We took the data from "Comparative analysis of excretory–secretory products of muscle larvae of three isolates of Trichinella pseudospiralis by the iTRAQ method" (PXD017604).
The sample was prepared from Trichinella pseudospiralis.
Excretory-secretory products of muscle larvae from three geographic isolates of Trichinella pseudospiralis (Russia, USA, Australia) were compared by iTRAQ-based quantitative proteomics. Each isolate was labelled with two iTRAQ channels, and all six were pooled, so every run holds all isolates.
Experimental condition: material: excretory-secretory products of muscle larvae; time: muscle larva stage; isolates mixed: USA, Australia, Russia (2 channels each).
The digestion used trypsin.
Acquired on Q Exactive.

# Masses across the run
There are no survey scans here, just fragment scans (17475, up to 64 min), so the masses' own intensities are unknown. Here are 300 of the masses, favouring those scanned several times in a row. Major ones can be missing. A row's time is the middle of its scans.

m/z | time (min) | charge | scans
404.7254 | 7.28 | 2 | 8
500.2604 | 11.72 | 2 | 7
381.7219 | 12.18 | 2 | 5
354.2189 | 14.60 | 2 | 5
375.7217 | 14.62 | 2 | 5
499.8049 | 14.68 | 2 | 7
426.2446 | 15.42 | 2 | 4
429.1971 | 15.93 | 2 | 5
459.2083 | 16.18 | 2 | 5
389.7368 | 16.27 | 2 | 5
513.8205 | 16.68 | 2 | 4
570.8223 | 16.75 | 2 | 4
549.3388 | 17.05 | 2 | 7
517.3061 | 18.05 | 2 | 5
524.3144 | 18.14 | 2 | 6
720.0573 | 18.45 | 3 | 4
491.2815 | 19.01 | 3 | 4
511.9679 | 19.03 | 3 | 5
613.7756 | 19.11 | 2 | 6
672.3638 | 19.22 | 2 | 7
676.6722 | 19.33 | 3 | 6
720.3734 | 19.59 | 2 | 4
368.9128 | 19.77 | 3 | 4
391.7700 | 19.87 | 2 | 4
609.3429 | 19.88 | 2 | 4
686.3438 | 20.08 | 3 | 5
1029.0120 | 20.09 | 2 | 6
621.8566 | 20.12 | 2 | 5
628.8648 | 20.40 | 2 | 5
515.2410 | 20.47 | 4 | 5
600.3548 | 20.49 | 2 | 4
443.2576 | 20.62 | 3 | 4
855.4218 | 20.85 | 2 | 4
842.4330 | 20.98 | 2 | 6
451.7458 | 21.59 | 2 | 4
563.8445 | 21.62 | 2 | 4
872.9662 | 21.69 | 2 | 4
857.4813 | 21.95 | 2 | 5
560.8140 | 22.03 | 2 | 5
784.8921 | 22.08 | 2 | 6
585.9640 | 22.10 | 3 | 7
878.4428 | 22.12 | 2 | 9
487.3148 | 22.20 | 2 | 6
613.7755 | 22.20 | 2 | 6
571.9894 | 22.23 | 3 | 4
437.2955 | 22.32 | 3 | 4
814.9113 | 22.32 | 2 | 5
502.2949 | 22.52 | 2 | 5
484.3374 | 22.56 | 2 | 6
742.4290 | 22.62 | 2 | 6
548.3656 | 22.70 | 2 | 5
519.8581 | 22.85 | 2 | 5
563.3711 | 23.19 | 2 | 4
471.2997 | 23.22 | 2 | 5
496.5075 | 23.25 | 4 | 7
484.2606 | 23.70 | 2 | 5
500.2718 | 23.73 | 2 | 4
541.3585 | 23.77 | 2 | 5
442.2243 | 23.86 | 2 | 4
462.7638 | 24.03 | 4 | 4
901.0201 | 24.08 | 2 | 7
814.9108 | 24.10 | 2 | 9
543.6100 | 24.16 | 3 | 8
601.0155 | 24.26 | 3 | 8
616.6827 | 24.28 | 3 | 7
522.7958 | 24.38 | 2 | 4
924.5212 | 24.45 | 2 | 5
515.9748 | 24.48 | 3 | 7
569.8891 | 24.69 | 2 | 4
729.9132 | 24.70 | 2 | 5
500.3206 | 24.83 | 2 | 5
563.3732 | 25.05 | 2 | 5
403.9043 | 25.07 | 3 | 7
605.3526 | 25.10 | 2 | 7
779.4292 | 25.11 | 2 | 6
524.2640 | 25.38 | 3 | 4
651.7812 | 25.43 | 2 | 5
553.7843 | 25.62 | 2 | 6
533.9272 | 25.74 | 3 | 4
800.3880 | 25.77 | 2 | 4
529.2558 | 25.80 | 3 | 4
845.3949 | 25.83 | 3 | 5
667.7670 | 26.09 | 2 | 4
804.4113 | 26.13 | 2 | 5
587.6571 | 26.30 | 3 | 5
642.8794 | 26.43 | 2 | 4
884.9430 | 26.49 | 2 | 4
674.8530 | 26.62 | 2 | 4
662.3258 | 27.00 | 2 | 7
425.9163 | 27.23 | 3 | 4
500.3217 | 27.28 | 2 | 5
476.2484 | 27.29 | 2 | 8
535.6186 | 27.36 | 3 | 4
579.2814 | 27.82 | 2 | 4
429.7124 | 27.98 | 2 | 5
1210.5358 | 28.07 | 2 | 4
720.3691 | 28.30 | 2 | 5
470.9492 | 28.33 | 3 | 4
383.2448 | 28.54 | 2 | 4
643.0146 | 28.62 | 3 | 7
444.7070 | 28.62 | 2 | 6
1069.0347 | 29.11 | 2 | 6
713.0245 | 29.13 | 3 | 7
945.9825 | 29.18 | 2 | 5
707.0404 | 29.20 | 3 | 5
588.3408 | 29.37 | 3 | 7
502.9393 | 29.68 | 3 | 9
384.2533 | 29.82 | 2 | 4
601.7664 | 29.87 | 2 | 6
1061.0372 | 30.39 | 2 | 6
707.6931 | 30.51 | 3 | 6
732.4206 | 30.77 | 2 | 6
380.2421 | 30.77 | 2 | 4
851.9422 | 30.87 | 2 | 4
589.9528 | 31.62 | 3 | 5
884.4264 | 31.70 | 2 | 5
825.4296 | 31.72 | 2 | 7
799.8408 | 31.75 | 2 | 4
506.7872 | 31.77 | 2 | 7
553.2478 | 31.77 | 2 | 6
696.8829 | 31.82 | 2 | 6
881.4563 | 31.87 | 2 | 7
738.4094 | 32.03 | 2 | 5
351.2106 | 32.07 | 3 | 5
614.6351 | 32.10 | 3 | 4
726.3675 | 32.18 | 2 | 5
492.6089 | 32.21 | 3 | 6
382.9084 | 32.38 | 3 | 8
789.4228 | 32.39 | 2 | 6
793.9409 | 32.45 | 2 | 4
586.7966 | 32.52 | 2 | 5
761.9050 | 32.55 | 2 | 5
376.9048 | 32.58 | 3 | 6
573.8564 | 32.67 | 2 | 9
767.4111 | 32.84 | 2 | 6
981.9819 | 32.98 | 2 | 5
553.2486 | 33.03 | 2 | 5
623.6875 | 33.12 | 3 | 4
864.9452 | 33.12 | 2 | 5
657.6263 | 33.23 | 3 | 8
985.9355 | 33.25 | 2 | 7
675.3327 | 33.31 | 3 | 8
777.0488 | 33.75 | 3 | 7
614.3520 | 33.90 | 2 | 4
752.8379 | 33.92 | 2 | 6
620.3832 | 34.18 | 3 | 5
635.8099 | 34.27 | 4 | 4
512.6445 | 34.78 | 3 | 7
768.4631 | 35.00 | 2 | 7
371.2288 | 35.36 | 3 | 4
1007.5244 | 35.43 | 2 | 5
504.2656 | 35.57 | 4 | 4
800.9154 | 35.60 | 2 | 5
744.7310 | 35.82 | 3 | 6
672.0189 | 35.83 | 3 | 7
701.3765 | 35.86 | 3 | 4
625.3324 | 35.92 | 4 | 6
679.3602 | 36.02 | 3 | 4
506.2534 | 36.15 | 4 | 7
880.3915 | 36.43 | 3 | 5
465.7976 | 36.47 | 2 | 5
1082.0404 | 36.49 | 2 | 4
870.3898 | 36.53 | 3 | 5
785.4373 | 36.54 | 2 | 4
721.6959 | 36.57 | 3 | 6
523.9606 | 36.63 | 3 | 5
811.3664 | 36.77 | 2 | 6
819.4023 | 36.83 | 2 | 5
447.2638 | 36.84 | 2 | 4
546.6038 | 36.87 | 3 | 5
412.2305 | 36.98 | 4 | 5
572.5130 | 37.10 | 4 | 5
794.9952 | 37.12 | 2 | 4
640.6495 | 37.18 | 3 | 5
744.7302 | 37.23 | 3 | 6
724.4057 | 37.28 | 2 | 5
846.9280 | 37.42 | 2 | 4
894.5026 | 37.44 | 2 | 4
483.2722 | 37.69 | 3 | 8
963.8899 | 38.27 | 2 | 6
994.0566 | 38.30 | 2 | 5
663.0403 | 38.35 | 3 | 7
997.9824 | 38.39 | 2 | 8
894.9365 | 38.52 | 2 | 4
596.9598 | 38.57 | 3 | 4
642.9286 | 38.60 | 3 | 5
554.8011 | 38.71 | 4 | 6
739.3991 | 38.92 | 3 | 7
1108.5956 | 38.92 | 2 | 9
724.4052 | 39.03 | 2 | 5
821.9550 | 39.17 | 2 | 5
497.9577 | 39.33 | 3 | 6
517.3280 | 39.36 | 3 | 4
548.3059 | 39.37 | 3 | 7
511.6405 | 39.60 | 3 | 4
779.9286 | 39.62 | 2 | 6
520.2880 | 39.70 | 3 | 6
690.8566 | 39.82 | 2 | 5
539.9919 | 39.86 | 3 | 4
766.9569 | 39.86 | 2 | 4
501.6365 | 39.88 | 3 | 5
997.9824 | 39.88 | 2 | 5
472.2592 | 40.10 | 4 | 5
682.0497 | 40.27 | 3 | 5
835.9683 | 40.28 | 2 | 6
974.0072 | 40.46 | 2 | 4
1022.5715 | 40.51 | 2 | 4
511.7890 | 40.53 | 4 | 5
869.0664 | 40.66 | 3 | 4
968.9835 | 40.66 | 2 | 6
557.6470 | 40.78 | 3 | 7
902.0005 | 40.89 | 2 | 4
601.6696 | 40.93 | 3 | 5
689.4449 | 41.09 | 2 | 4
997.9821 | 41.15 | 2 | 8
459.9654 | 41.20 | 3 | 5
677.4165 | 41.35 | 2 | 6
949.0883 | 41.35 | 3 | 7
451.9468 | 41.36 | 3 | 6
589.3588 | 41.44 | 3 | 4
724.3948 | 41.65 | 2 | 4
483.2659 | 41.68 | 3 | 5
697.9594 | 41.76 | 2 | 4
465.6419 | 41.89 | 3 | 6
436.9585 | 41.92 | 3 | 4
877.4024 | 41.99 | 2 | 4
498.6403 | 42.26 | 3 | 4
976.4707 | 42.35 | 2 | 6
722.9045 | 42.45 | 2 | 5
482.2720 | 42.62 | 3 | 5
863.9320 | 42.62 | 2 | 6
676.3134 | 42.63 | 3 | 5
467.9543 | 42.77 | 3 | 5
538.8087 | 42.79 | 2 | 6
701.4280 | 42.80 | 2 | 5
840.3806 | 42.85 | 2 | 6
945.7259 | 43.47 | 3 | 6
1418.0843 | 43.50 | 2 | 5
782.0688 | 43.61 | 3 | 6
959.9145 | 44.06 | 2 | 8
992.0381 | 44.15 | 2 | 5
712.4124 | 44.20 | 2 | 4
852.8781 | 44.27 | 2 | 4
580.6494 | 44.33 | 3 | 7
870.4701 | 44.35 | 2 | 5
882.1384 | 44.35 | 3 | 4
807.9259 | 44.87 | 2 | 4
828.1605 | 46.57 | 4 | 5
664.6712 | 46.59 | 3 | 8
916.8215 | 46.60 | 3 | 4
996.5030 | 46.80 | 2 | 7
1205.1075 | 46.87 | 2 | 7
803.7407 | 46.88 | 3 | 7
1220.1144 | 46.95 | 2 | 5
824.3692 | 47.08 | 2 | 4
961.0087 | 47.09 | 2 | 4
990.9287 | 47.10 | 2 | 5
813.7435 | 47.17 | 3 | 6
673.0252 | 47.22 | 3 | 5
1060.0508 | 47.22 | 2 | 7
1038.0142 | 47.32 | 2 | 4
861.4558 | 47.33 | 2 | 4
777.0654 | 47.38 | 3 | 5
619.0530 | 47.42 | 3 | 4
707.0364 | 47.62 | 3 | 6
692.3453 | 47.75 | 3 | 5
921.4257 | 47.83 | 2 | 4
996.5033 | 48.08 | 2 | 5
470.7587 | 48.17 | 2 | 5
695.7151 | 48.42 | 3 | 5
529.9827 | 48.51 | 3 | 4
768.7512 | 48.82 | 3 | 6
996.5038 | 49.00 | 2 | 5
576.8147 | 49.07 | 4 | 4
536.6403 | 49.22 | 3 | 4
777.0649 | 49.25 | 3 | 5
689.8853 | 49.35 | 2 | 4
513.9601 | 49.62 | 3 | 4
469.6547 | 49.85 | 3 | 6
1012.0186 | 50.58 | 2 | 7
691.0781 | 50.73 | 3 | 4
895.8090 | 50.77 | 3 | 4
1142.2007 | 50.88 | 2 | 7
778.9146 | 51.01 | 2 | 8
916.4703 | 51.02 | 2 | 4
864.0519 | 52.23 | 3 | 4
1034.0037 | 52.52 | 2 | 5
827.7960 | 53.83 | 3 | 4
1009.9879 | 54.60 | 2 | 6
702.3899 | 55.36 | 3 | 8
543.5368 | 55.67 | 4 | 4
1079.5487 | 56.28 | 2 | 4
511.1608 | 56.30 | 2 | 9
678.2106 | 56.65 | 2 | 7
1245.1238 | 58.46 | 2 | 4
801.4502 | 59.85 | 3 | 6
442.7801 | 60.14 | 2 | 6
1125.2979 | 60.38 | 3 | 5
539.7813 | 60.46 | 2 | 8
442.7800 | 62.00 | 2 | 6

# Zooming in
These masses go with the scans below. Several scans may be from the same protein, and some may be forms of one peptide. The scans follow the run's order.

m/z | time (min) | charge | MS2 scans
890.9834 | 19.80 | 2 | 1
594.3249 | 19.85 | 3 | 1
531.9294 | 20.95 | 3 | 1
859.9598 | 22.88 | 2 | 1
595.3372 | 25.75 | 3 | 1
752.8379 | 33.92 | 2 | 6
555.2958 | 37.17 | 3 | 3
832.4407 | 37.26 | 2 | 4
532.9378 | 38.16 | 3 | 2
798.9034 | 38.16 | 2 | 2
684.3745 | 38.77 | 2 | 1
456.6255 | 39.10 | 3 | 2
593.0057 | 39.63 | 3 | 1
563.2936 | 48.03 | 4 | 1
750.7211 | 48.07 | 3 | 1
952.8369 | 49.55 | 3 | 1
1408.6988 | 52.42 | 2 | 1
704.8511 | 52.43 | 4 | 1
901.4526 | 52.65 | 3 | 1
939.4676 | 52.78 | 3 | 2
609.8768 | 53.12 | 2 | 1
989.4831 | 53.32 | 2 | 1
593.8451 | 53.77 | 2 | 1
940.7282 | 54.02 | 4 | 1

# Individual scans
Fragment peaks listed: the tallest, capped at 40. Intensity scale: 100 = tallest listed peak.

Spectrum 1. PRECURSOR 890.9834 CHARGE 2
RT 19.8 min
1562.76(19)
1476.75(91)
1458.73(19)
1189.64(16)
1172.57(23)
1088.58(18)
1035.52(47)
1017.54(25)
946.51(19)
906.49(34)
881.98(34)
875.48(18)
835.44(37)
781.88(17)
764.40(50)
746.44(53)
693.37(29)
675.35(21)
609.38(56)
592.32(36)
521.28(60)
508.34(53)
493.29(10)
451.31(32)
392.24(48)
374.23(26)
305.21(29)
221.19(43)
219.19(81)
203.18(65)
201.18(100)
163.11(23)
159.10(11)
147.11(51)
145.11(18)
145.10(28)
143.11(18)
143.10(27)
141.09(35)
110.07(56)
Best hit: (itraq8)-SEATAAAEHTGK(itraq8), confident
Protein: Phosphoenolpyruvate carboxykinase [GTP] (PEPCK, A0A0V1DZG1)
Explained peaks: {"y1": 451.31, "y2": 508.34, "y3": 609.38, "y4": 746.44, "y5": 875.48, "y6": 946.51, "y7": 1017.54, "y8": 1088.58, "y9": 1189.64, "b1": 392.24, "b2": 521.28, "b3": 592.32, "b4": 693.37, "b5": 764.40, "b6": 835.44, "b8": 1035.52, "b9": 1172.57, "a2": 493.29, "precursor-H2O 2+": 881.98, "imm. H": 110.07, "tag ion": 305.21}

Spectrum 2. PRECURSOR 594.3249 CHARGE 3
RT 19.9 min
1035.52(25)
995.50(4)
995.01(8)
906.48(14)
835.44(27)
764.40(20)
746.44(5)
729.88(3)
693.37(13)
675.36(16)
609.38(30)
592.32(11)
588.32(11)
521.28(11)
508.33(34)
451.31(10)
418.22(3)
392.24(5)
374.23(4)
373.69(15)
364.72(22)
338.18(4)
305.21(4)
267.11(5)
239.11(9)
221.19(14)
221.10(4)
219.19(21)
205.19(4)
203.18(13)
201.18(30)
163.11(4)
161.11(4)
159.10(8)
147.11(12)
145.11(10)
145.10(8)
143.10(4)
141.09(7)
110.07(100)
Same neutral mass as scan 1, in a different charge state and at about the same time. Recurring here: that scan's b4, b5, b6, b8, y1, y2, y3 and y4.
Best hit: (itraq8)-SEATAAAEHTGK(itraq8), confident
Protein: Phosphoenolpyruvate carboxykinase [GTP] (PEPCK, A0A0V1DZG1)
Explained peaks: {"y1": 451.31, "y2": 508.33, "y3": 609.38, "y4": 746.44, "b1": 392.24, "b2": 521.28, "b3": 592.32, "b4": 693.37, "b5": 764.40, "b6": 835.44, "b7": 906.48, "b8": 1035.52, "y4-H2O 2+": 364.72, "b4-H2O": 675.36, "precursor-H2O 3+": 588.32, "internal-HT-H2O": 221.10, "internal-HT": 239.11, "internal-EH": 267.11, "imm. H": 110.07, "tag ion": 305.21}

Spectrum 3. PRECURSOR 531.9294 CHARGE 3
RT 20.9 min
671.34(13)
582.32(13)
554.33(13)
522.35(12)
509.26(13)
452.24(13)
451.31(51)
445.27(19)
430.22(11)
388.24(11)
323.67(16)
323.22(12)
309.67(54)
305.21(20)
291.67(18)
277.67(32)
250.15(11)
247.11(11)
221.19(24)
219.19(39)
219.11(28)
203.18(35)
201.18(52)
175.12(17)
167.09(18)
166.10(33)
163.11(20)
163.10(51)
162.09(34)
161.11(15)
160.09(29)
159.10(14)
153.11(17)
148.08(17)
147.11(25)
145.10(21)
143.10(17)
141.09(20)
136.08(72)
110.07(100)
Best hit: (itraq8)-M(ox)GHYNC(mmts)AK(itraq8), confident
Protein: Uncharacterized protein (T4D_4621, A0A0V1G6F4)
Explained peaks: {"y1": 451.31, "y2": 522.35, "y3": 671.34, "b1": 452.24, "b2": 509.26, "b3 2+": 323.67, "b2-CH4SO": 445.27, "b3-CH4SO": 582.32, "imm. H": 110.07, "imm. Y": 136.08, "tag ion": 305.21}

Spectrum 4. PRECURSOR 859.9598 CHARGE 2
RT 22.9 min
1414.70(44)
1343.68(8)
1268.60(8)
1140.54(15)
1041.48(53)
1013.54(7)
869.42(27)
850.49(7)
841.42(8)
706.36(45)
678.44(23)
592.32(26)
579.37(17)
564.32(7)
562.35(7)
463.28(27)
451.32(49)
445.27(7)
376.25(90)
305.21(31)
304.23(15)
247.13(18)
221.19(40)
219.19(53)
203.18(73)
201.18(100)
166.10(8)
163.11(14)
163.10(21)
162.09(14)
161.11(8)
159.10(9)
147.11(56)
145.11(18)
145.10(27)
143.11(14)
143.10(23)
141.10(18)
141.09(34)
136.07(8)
Best hit: (itraq8)-ASENYGDVQK(itraq8), confident
Protein: Uncharacterized protein (T4D_12978, A0A0V1FM51)
Explained peaks: {"y1": 451.32, "y2": 579.37, "y3": 678.44, "y5": 850.49, "y6": 1013.54, "y9": 1343.68, "b1": 376.25, "b2": 463.28, "b3": 592.32, "b4": 706.36, "b5": 869.42, "b7": 1041.48, "b8": 1140.54, "b9": 1268.60, "y2-NH3": 562.35, "b2-H2O": 445.27, "a3": 564.32, "a5": 841.42, "imm. Y": 136.07, "tag ion": 305.21}

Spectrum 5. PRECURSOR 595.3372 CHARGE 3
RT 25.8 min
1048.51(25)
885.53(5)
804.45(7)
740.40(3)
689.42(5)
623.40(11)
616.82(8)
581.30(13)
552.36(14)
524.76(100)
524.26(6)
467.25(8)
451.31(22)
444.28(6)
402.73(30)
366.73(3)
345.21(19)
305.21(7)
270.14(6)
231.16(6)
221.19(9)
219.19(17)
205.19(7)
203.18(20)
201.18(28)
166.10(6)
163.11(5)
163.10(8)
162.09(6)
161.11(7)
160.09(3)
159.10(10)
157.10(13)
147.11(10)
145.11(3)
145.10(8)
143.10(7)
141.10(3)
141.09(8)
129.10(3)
Best hit: (itraq8)-RLDDEDIATK(itraq8), confident
Protein: Phosphoenolpyruvate carboxykinase [GTP] (PEPCK, A0A0V1DZG1)
Explained peaks: {"y1": 451.31, "y2": 552.36, "y3": 623.40, "b1 2+": 231.16, "b3": 689.42, "b3 2+": 345.21, "b4": 804.45, "b4 2+": 402.73, "b5 2+": 467.25, "b6": 1048.51, "b6 2+": 524.76, "b7 2+": 581.30, "b8 2+": 616.82, "tag ion": 305.21}

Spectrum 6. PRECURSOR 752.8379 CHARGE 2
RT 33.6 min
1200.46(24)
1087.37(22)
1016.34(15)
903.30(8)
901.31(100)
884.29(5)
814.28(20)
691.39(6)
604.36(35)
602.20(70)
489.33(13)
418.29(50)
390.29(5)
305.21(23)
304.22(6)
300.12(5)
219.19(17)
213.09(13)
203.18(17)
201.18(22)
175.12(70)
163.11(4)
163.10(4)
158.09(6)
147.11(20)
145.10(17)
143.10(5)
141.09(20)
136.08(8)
Best hit: (itraq8)-IAN(deam)SPDYC(mmts)DR, confident
Protein: Uncharacterized protein (T4D_4621, A0A0V1G6F4)
Explained peaks: {"y1": 175.12, "y4": 602.20, "y6": 814.28, "y7": 901.31, "y8": 1016.34, "y9": 1087.37, "b1": 418.29, "b2": 489.33, "b3": 604.36, "b4": 691.39, "y1-NH3": 158.09, "y7-NH3": 884.29, "a1": 390.29, "internal-PD": 213.09, "internal-N(deam)SP": 300.12, "imm. Y": 136.08}

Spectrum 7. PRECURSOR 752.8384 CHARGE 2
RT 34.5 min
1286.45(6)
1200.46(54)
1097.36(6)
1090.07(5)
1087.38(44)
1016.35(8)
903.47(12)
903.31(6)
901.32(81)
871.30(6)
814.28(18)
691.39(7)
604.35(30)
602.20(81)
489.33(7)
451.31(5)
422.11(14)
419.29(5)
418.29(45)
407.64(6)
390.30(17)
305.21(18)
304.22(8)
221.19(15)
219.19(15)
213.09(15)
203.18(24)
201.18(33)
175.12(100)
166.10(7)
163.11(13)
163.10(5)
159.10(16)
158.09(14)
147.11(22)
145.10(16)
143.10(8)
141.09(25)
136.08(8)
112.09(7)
The same precursor as scan 6. Recurring here: scan 6's b3, b4, y1, y4, y6, y7, y8 and y9.
Best hit: (itraq8)-IAN(deam)SPDYC(mmts)DR, confident
Protein: Uncharacterized protein (T4D_4621, A0A0V1G6F4)
Explained peaks: {"y1": 175.12, "y4": 602.20, "y6": 814.28, "y6 2+": 407.64, "y7": 901.32, "y8": 1016.35, "y9": 1087.38, "b1": 418.29, "b2": 489.33, "b3": 604.35, "b4": 691.39, "b6": 903.47, "y1-NH3": 158.09, "y3-NH3": 422.11, "a1": 390.30, "internal-PD": 213.09, "imm. R-NH3": 112.09, "imm. Y": 136.08}

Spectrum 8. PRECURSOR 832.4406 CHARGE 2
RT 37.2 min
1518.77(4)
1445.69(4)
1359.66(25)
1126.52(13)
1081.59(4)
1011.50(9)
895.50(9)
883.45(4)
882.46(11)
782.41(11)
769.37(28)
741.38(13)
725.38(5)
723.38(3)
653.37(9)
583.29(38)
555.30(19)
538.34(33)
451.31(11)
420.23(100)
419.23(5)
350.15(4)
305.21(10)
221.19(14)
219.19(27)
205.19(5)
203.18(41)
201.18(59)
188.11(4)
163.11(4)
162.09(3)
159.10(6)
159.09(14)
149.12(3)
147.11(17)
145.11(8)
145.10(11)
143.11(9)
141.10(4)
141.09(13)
Best hit: (itraq8)-DYWLEDSK(itraq8), confident
Protein: Phosphoenolpyruvate carboxykinase [GTP] (PEPCK, A0A0V1DZG1)
Explained peaks: {"y1": 451.31, "y2": 538.34, "y3": 653.37, "y4": 782.41, "y5": 895.50, "y6": 1081.59, "b1": 420.23, "b2": 583.29, "b3": 769.37, "b4": 882.46, "b5": 1011.50, "b6": 1126.52, "a2": 555.30, "a3": 741.38, "internal-YW": 350.15, "imm. W": 159.09, "tag ion": 305.21}

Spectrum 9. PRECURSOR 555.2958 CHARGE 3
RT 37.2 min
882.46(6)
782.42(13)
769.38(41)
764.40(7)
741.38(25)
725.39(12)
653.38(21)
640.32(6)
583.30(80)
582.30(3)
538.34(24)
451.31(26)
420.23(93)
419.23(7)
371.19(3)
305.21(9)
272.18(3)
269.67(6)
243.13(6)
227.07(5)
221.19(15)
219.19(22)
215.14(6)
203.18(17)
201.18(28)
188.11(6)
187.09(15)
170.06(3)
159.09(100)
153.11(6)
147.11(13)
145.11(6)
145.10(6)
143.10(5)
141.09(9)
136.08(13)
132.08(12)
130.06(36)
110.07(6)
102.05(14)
The same neutral mass as scan 8, in a different charge state and at about the same time. Recurring here: scan 8's b1, b2, b3, b4, y1, y2, y3 and y4.
Best hit: (itraq8)-DYWLEDSK(itraq8), confident
Protein: Phosphoenolpyruvate carboxykinase [GTP] (PEPCK, A0A0V1DZG1)
Explained peaks: {"y1": 451.31, "y2": 538.34, "y2 2+": 269.67, "y3": 653.38, "y4": 782.42, "b1": 420.23, "b2": 583.30, "b3": 769.38, "b4": 882.46, "y4-H2O": 764.40, "a3": 741.38, "internal-LE-CO": 215.14, "internal-LE": 243.13, "imm. E": 102.05, "imm. Y": 136.08, "imm. W": 159.09, "tag ion": 305.21}

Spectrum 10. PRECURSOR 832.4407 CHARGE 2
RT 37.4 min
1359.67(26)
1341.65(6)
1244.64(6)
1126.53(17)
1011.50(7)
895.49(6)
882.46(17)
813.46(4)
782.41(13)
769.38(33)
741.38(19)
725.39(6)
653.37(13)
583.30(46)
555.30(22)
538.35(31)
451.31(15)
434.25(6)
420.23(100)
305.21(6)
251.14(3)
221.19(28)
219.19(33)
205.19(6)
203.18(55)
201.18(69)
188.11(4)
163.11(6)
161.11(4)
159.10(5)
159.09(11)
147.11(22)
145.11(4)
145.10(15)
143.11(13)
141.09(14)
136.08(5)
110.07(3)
The same precursor as scan 8 and at about the same time. Recurring here: that scan's b4, b5, b6, y1, y2, y3, y4 and y5.
Best hit: (itraq8)-DYWLEDSK(itraq8), confident
Protein: Phosphoenolpyruvate carboxykinase [GTP] (PEPCK, A0A0V1DZG1)
Explained peaks: {"y1": 451.31, "y2": 538.35, "y3": 653.37, "y4": 782.41, "y5": 895.49, "y7": 1244.64, "b1": 420.23, "b2": 583.30, "b3": 769.38, "b4": 882.46, "b5": 1011.50, "b6": 1126.53, "a2": 555.30, "a3": 741.38, "imm. Y": 136.08, "imm. W": 159.09, "tag ion": 305.21}

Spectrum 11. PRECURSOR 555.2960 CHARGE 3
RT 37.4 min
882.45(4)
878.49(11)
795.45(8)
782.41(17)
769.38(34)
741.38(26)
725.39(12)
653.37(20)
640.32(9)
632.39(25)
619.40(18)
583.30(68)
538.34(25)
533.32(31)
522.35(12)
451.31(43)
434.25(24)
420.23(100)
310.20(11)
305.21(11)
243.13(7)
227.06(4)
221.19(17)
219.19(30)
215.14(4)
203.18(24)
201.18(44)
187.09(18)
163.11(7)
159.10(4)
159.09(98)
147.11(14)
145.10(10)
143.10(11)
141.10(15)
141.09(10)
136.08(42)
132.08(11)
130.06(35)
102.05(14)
Same neutral mass as scan 8, at another charge and at about the same time. The peaks in common include that scan's b1, b2, b3, b4, y1, y2, y3 and y4.
Best hit: (itraq8)-DYWLEDSK(itraq8), confident
Protein: Phosphoenolpyruvate carboxykinase [GTP] (PEPCK, A0A0V1DZG1)
Explained peaks: {"y1": 451.31, "y2": 538.34, "y3": 653.37, "y4": 782.41, "b1": 420.23, "b2": 583.30, "b3": 769.38, "b4": 882.45, "a3": 741.38, "internal-LE-CO": 215.14, "internal-LE": 243.13, "imm. E": 102.05, "imm. Y": 136.08, "imm. W": 159.09, "tag ion": 305.21}

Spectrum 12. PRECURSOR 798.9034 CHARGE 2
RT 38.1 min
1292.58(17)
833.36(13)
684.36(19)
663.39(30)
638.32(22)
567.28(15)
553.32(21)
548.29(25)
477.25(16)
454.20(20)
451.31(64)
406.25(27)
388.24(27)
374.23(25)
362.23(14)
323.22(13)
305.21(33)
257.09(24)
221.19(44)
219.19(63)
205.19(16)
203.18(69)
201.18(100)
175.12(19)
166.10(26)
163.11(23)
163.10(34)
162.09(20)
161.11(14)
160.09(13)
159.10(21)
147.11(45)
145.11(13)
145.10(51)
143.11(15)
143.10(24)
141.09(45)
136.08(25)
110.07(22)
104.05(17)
Best hit: (itraq8)-TFMC(mmts)TPDK(itraq8), confident
Protein: Phosphoenolpyruvate carboxykinase [GTP] (PEPCK, A0A0V1DZG1)
Explained peaks: {"y1": 451.31, "y3": 663.39, "b1": 406.25, "b2": 553.32, "b3": 684.36, "b4": 833.36, "imm. M": 104.05, "tag ion": 305.21}

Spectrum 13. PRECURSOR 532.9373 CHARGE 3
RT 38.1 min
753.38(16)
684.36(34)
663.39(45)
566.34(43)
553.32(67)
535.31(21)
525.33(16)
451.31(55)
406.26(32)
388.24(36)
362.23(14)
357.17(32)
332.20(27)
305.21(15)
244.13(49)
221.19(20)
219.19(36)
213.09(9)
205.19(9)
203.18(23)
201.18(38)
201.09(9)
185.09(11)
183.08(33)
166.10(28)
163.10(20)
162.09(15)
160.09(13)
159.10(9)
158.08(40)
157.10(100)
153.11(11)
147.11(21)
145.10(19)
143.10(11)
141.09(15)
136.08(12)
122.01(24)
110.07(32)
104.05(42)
Same neutral mass as scan 12, in a different charge state and at about the same time. The peaks in common include scan 12's b1, b2, b3, y1 and y3.
Best hit: (itraq8)-TFMC(mmts)TPDK(itraq8), confident
Protein: Phosphoenolpyruvate carboxykinase [GTP] (PEPCK, A0A0V1DZG1)
Explained peaks: {"y1": 451.31, "y2": 566.34, "y3": 663.39, "y3 2+": 332.20, "b1": 406.26, "b2": 553.32, "b3": 684.36, "b2-H2O": 535.31, "a2": 525.33, "imm. M": 104.05, "tag ion": 305.21}

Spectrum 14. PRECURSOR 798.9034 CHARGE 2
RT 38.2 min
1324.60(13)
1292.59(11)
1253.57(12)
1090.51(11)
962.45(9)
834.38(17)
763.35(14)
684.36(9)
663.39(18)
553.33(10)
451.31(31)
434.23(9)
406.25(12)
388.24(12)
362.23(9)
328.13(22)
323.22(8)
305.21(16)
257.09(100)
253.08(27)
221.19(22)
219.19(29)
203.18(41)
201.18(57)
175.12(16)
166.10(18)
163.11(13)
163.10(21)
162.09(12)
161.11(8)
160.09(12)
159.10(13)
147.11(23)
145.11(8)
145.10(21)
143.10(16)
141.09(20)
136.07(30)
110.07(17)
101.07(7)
Same precursor as scan 12 and at about the same time. The peaks in common include that scan's b1, b2, b3, y1 and y3.
Best hit: (itraq8)-TFMC(mmts)TPDK(itraq8), fairly confident
Protein: Phosphoenolpyruvate carboxykinase [GTP] (PEPCK, A0A0V1DZG1)
Explained peaks: {"y1": 451.31, "y3": 663.39, "b1": 406.25, "b2": 553.33, "b3": 684.36, "tag ion": 305.21}

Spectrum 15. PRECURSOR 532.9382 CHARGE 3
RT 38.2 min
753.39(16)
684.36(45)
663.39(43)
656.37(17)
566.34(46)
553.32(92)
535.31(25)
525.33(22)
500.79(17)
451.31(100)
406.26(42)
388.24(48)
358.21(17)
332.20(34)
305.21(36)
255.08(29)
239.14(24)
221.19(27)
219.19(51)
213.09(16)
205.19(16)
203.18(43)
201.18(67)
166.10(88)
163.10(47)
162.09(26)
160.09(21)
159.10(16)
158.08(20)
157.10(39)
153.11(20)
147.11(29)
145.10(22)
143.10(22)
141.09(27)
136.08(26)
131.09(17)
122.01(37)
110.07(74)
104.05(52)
The same neutral mass as scan 12, at another charge and at about the same time. Recurring here: that scan's b1, b2, b3, y1 and y3.
Best hit: (itraq8)-TFMC(mmts)TPDK(itraq8), confident
Protein: Phosphoenolpyruvate carboxykinase [GTP] (PEPCK, A0A0V1DZG1)
Explained peaks: {"y1": 451.31, "y2": 566.34, "y3": 663.39, "y3 2+": 332.20, "b1": 406.26, "b2": 553.32, "b3": 684.36, "b2-H2O": 535.31, "a2": 525.33, "a3": 656.37, "imm. M": 104.05, "tag ion": 305.21}

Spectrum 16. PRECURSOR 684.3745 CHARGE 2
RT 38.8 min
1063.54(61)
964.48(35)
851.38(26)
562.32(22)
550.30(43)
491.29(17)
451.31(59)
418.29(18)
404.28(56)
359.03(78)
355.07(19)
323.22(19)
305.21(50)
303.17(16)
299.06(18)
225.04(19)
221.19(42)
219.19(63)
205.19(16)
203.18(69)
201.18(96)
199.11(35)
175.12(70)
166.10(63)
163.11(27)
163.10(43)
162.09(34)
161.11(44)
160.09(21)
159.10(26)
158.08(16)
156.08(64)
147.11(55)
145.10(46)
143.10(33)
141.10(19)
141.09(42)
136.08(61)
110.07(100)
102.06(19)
Best hit: (itraq8)-VLGEN(deam)EFVR, leaning
Protein: Phosphoenolpyruvate carboxykinase [GTP] (PEPCK, A0A0V1DZG1), if the peptide is right
Explained peaks: {"y1": 175.12, "y4": 550.30, "y7": 851.38, "y8": 964.48, "b1": 404.28, "imm. E": 102.06}

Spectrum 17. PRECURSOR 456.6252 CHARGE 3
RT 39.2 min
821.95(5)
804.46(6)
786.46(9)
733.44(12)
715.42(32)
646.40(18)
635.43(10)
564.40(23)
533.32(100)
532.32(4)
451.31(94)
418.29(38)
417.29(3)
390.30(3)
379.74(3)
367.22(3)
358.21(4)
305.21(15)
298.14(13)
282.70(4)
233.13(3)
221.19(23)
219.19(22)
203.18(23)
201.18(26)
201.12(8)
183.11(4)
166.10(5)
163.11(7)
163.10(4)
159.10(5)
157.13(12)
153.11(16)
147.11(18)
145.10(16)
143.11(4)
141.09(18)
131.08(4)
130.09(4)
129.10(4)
Best hit: not identified

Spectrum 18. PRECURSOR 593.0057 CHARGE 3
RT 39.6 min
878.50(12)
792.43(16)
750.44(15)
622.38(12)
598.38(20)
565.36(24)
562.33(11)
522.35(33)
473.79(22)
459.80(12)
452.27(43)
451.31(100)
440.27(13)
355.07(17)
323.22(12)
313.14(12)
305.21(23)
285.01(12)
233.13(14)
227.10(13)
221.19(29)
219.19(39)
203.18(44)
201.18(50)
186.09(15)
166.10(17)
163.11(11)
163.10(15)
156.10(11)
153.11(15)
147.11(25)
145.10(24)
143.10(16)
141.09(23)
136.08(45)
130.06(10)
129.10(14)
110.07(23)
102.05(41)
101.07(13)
Best hit: (itraq8)-FIGQQFTEAK(itraq8), confident
Protein: Heat shock 70 kDa protein 13 (HSPA13, A0A0V1EVL4)
Explained peaks: {"y1": 451.31, "y2": 522.35, "b1": 452.27, "b2": 565.36, "b3": 622.38, "b4": 750.44, "b5": 878.50, "imm. Q": 101.07, "imm. E": 102.05, "tag ion": 305.21}

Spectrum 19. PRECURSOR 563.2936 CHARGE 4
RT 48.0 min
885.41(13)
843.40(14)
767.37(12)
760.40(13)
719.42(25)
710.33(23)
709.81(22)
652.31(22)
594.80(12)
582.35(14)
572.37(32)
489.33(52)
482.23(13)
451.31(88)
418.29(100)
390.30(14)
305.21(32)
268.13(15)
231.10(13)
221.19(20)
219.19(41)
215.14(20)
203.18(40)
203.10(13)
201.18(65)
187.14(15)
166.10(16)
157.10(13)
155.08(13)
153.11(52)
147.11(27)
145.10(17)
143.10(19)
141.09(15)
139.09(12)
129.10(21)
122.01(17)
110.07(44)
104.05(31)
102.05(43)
Best hit: (itraq8)-LATELDDRFPGC(mmts)MK(itraq8), confident
Protein: Phosphoenolpyruvate carboxykinase [GTP] (PEPCK, A0A0V1DZG1)
Explained peaks: {"y1": 451.31, "y2": 582.35, "y5": 885.41, "y7 2+": 594.80, "y8 2+": 652.31, "y9 2+": 709.81, "b1": 418.29, "b2": 489.33, "b4": 719.42, "b11 2+": 760.40, "b3-H2O": 572.37, "a1": 390.30, "imm. E": 102.05, "imm. M": 104.05, "tag ion": 305.21}

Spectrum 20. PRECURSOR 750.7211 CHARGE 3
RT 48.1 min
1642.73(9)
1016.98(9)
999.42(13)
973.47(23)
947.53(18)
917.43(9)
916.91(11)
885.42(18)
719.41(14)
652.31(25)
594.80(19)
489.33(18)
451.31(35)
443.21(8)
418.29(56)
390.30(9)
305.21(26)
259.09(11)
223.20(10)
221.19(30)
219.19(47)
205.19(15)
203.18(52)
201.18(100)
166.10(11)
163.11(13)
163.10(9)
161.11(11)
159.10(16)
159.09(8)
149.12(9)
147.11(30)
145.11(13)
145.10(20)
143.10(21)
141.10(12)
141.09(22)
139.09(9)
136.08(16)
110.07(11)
The same neutral mass as scan 19, at another charge and at about the same time. Shared peaks include scan 19's b1, b2, b4, y1, y5, y7 2+ and y8 2+.
Best hit: (itraq8)-LATELDDRFPGC(mmts)MK(itraq8), confident
Protein: Phosphoenolpyruvate carboxykinase [GTP] (PEPCK, A0A0V1DZG1)
Explained peaks: {"y1": 451.31, "y5": 885.42, "y5 2+": 443.21, "y7 2+": 594.80, "y8 2+": 652.31, "b1": 418.29, "b2": 489.33, "b4": 719.41, "b6": 947.53, "a1": 390.30, "tag ion": 305.21}

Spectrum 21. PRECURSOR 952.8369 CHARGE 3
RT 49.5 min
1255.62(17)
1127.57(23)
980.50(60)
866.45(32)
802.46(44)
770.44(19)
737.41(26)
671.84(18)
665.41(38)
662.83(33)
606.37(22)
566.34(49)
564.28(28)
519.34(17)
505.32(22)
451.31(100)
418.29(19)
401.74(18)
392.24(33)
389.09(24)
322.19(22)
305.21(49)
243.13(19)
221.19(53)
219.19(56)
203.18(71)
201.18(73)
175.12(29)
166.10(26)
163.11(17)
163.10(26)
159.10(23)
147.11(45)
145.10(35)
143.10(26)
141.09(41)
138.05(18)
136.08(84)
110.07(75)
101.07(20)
Best hit: (itraq8)-SITMENFQSVLEASNVHVDK(itraq8), confident
Protein: Large ribosomal subunit protein P1 (rpl-21, A0A0V1KGG3)
Explained peaks: {"y1": 451.31, "y2": 566.34, "y3": 665.41, "y4": 802.46, "y4 2+": 401.74, "b1": 392.24, "b2": 505.32, "b3": 606.37, "b4": 737.41, "b5": 866.45, "b6": 980.50, "b7": 1127.57, "b8": 1255.62, "imm. Q": 101.07, "imm. H": 110.07, "tag ion": 305.21}

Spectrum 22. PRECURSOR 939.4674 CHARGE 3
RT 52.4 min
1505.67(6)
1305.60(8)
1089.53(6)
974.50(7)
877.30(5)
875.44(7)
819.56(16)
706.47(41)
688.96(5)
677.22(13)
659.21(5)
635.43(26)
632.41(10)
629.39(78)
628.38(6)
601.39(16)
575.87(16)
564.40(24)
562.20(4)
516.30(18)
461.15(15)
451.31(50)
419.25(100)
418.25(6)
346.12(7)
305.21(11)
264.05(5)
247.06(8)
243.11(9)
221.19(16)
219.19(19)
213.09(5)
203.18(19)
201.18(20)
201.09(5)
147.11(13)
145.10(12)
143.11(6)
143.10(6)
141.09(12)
Best hit: (itraq8)-NPLPC(mmts)VDTDAETC(mmts)NQIAALK(itraq8), confident
Protein: Uncharacterized protein (T4D_4621, A0A0V1G6F4)
Explained peaks: {"y1": 451.31, "y2": 564.40, "y3": 635.43, "y4": 706.47, "y5": 819.56, "b1": 419.25, "b2": 516.30, "b3": 629.39, "b5": 875.44, "b6": 974.50, "b7": 1089.53, "b9": 1305.60, "b11": 1505.67, "a3": 601.39, "internal-AE": 201.09, "internal-NQ": 243.11, "internal-PC(mmts)": 247.06, "internal-C(mmts)N": 264.05, "internal-PC(mmts)V": 346.12, "internal-PC(mmts)VD": 461.15, "internal-PC(mmts)VDT": 562.20, "internal-PC(mmts)VDTD": 677.22, "tag ion": 305.21}

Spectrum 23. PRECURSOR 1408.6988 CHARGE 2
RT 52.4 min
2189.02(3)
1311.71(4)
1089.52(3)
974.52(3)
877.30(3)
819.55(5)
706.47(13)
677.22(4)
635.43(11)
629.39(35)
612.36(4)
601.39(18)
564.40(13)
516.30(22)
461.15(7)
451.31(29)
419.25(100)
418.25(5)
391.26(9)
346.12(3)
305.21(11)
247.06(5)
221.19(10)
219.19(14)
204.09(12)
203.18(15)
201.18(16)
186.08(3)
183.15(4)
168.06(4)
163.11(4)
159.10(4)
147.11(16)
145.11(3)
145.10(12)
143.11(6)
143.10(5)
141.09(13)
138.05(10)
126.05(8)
Same neutral mass as scan 22, in a different charge state and at about the same time. Shared peaks include scan 22's b2, b3, b7, y1, y2, y3, y4 and y5.
Best hit: (itraq8)-NPLPC(mmts)VDTDAETC(mmts)NQIAALK(itraq8), confident
Protein: Uncharacterized protein (T4D_4621, A0A0V1G6F4)
Explained peaks: {"y1": 451.31, "y2": 564.40, "y3": 635.43, "y4": 706.47, "y5": 819.55, "b1": 419.25, "b2": 516.30, "b3": 629.39, "b7": 1089.52, "b3-NH3": 612.36, "a1": 391.26, "a3": 601.39, "internal-PC(mmts)": 247.06, "internal-PC(mmts)V": 346.12, "internal-PC(mmts)VD": 461.15, "internal-PC(mmts)VDTD": 677.22, "tag ion": 305.21}

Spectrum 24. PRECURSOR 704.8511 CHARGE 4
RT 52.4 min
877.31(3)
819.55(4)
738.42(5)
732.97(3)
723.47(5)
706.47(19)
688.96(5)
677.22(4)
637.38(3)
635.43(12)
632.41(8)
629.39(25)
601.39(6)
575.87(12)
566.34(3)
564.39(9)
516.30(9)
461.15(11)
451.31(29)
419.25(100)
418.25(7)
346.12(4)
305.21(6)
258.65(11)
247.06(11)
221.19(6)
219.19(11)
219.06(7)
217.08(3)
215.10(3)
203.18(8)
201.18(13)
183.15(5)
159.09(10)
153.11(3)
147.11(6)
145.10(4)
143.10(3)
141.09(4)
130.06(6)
Same neutral mass as scan 22, in a different charge state and at about the same time. Shared peaks include that scan's b1, b2, b3, y1, y2, y3, y4 and y5.
Best hit: (itraq8)-NPLPC(mmts)VDTDAETC(mmts)NQIAALK(itraq8), fairly confident
Protein: Uncharacterized protein (T4D_4621, A0A0V1G6F4)
Explained peaks: {"y1": 451.31, "y2": 564.39, "y3": 635.43, "y4": 706.47, "y5": 819.55, "b1": 419.25, "b2": 516.30, "b3": 629.39, "a3": 601.39, "internal-DT": 217.08, "internal-PC(mmts)-CO": 219.06, "internal-PC(mmts)": 247.06, "internal-PC(mmts)V": 346.12, "internal-PC(mmts)VDTD": 677.22, "tag ion": 305.21}

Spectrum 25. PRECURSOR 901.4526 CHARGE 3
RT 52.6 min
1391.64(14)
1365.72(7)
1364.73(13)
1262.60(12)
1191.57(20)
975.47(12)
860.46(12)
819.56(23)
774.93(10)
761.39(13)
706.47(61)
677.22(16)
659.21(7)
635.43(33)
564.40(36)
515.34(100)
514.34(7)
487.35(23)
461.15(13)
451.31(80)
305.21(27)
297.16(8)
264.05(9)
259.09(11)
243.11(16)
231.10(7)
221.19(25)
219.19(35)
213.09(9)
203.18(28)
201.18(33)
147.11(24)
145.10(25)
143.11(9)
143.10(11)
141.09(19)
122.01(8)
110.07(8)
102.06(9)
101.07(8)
Compared with scan 24, this peptide measures about 114.04 Da lighter. Shared peaks include scan 24's y1, y2, y3, y4 and y5. Shifted by that mass: scan 24's b3 to 515.34 (b2 here).
Best hit: (itraq8)-PLPC(mmts)VDTDAETC(mmts)NQIAALK(itraq8), confident
Protein: Uncharacterized protein (T4D_4621, A0A0V1G6F4)
Explained peaks: {"y1": 451.31, "y2": 564.40, "y3": 635.43, "y4": 706.47, "y5": 819.56, "b2": 515.34, "b4": 761.39, "b5": 860.46, "b8": 1191.57, "b9": 1262.60, "b10": 1391.64, "a2": 487.35, "internal-ET-H2O": 213.09, "internal-ET": 231.10, "internal-NQ": 243.11, "internal-C(mmts)N": 264.05, "internal-PC(mmts)VD": 461.15, "internal-PC(mmts)VDTD": 677.22, "imm. Q": 101.07, "imm. E": 102.06, "tag ion": 305.21}

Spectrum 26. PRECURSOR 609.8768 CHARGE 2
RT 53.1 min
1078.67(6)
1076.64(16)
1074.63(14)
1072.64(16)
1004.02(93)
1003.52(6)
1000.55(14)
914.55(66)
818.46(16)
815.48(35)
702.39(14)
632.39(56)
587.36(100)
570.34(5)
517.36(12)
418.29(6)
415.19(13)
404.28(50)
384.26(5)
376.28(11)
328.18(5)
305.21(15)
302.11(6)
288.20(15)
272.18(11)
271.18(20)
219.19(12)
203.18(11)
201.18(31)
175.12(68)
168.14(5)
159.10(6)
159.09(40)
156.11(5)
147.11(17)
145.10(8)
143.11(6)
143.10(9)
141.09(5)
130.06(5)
Best hit: (itraq8)-VIDWILR, confident
Protein: Phosphoenolpyruvate carboxykinase [GTP] (PEPCK, A0A0V1DZG1)
Explained peaks: {"y1": 175.12, "y2": 288.20, "y4": 587.36, "y5": 702.39, "y6": 815.48, "b1": 404.28, "b2": 517.36, "b3": 632.39, "b4": 818.46, "y2-NH3": 271.18, "y3-NH3": 384.26, "y4-NH3": 570.34, "a1": 376.28, "internal-DW": 302.11, "internal-IDW": 415.19, "imm. W": 159.09, "tag ion": 305.21}

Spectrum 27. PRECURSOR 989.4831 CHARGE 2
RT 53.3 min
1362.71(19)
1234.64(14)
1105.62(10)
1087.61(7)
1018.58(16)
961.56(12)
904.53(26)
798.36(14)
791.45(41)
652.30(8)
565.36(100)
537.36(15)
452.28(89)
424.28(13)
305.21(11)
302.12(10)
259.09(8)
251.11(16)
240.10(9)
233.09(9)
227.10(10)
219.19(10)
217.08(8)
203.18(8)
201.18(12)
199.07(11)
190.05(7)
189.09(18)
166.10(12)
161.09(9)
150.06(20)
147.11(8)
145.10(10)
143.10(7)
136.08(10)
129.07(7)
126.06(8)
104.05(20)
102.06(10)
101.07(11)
Best hit: (itraq8)-FLPELGGSEQMFSTM, confident
Protein: Uncharacterized protein (T4D_12978, A0A0V1FM51)
Explained peaks: {"y1": 150.06, "y2": 251.11, "b1": 452.28, "b2": 565.36, "b4": 791.45, "b5": 904.53, "b6": 961.56, "b7": 1018.58, "b8": 1105.62, "b9": 1234.64, "b10": 1362.71, "y2-H2O": 233.09, "b8-H2O": 1087.61, "a1": 424.28, "a2": 537.36, "internal-ST-CO": 161.09, "internal-ST": 189.09, "internal-SE-H2O": 199.07, "internal-SE": 217.08, "imm. Q": 101.07, "imm. E": 102.06, "imm. M": 104.05, "tag ion": 305.21}

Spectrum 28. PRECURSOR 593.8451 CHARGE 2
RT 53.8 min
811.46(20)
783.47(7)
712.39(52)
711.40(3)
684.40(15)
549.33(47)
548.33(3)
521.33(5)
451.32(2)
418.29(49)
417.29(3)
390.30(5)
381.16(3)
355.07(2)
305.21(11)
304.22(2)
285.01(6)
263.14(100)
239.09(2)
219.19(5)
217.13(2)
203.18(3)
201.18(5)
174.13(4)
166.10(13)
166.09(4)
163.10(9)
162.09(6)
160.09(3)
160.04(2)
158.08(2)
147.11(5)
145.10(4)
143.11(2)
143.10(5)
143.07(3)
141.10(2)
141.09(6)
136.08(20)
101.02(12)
Best hit: (itraq8)-IMYVIPF, fairly confident
Protein: Phosphoenolpyruvate carboxykinase [GTP] (PEPCK, A0A0V1DZG1)
Explained peaks: {"y1": 166.09, "y2": 263.14, "b1": 418.29, "b2": 549.33, "b3": 712.39, "b4": 811.46, "a1": 390.30, "a2": 521.33, "a3": 684.40, "a4": 783.47, "imm. Y": 136.08, "tag ion": 305.21}

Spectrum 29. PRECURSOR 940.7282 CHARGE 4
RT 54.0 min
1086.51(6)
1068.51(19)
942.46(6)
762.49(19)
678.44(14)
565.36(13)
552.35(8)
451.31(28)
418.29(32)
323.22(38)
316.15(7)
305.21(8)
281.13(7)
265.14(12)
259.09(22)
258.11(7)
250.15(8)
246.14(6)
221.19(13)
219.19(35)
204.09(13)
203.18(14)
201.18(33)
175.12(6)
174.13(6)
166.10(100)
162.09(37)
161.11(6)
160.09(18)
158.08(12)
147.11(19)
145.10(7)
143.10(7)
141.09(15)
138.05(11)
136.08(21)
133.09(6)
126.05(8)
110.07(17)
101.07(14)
Best hit: (itraq8)-IFIC(mmts)DGSVQEGADITGEMIEHGMLTPLTK(itraq8), fairly confident
Protein: Phosphoenolpyruvate carboxykinase [GTP] (PEPCK, A0A0V1DZG1)
Explained peaks: {"y1": 451.31, "y2": 552.35, "y4": 762.49, "b1": 418.29, "b2": 565.36, "b3": 678.44, "b5": 942.46, "b7": 1086.51, "b7-H2O": 1068.51, "internal-EGA": 258.11, "imm. Q": 101.07, "imm. H": 110.07, "tag ion": 305.21}

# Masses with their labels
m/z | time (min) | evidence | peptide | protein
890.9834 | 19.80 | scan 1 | (itraq8)-SEATAAAEHTGK(itraq8) | PEPCK
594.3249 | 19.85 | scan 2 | (itraq8)-SEATAAAEHTGK(itraq8) | PEPCK
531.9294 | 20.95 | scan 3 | (itraq8)-M(ox)GHYNC(mmts)AK(itraq8) | Uncharacterized protein (A0A0V1G6F4)
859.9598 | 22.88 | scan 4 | (itraq8)-ASENYGDVQK(itraq8) | Uncharacterized protein (A0A0V1FM51)
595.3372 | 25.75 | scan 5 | (itraq8)-RLDDEDIATK(itraq8) | PEPCK
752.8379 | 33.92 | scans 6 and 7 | (itraq8)-IAN(deam)SPDYC(mmts)DR | Uncharacterized protein (A0A0V1G6F4)
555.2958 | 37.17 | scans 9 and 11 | (itraq8)-DYWLEDSK(itraq8) | PEPCK
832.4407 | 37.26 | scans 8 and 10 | (itraq8)-DYWLEDSK(itraq8) | PEPCK
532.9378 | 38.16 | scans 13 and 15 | (itraq8)-TFMC(mmts)TPDK(itraq8) | PEPCK
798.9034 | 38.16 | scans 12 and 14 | (itraq8)-TFMC(mmts)TPDK(itraq8) | PEPCK
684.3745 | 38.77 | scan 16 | (itraq8)-VLGEN(deam)EFVR (uncertain) | PEPCK, if the peptide is right
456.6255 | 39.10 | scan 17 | unassigned | -
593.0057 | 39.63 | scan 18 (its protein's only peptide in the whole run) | (itraq8)-FIGQQFTEAK(itraq8) | HSPA13 (rests on one peptide)
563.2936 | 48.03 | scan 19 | (itraq8)-LATELDDRFPGC(mmts)MK(itraq8) | PEPCK
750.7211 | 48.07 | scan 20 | (itraq8)-LATELDDRFPGC(mmts)MK(itraq8) | PEPCK
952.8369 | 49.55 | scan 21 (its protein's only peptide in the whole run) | (itraq8)-SITMENFQSVLEASNVHVDK(itraq8) | rpl-21 (rests on one peptide)
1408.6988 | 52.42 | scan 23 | (itraq8)-NPLPC(mmts)VDTDAETC(mmts)NQIAALK(itraq8) | Uncharacterized protein (A0A0V1G6F4)
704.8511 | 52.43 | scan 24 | (itraq8)-NPLPC(mmts)VDTDAETC(mmts)NQIAALK(itraq8) | Uncharacterized protein (A0A0V1G6F4)
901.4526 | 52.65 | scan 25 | (itraq8)-PLPC(mmts)VDTDAETC(mmts)NQIAALK(itraq8) | Uncharacterized protein (A0A0V1G6F4)
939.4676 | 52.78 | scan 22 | (itraq8)-NPLPC(mmts)VDTDAETC(mmts)NQIAALK(itraq8) | Uncharacterized protein (A0A0V1G6F4)
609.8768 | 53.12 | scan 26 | (itraq8)-VIDWILR | PEPCK
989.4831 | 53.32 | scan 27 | (itraq8)-FLPELGGSEQMFSTM | Uncharacterized protein (A0A0V1FM51)
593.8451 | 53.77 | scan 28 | (itraq8)-IMYVIPF | PEPCK
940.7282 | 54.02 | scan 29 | (itraq8)-IFIC(mmts)DGSVQEGADITGEMIEHGMLTPLTK(itraq8) | PEPCK

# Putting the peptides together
- Scans 1, 2, 5, 8, 9, 10, 11, 12, 13, 14, 15, 19, 20, 26, 28 and 29: 8 peptides of Phosphoenolpyruvate carboxykinase [GTP] (PEPCK, A0A0V1DZG1). These scans cover residues 98-126, 147-154, 178-191, 194-200, 519-530, 592-608 and 638-645 of its 677 residues. Scan 16 may belong here too.
- Scans 3, 6, 7, 22, 23, 24 and 25: 4 peptides of Uncharacterized protein (T4D_4621, A0A0V1G6F4). These scans cover residues 73-92, 156-165 and 167-174 of its 181 residues.
- Scans 4 and 27: 2 peptides of Uncharacterized protein (T4D_12978, A0A0V1FM51). These scans cover residues 227-241 and 362-371 of its 509 residues.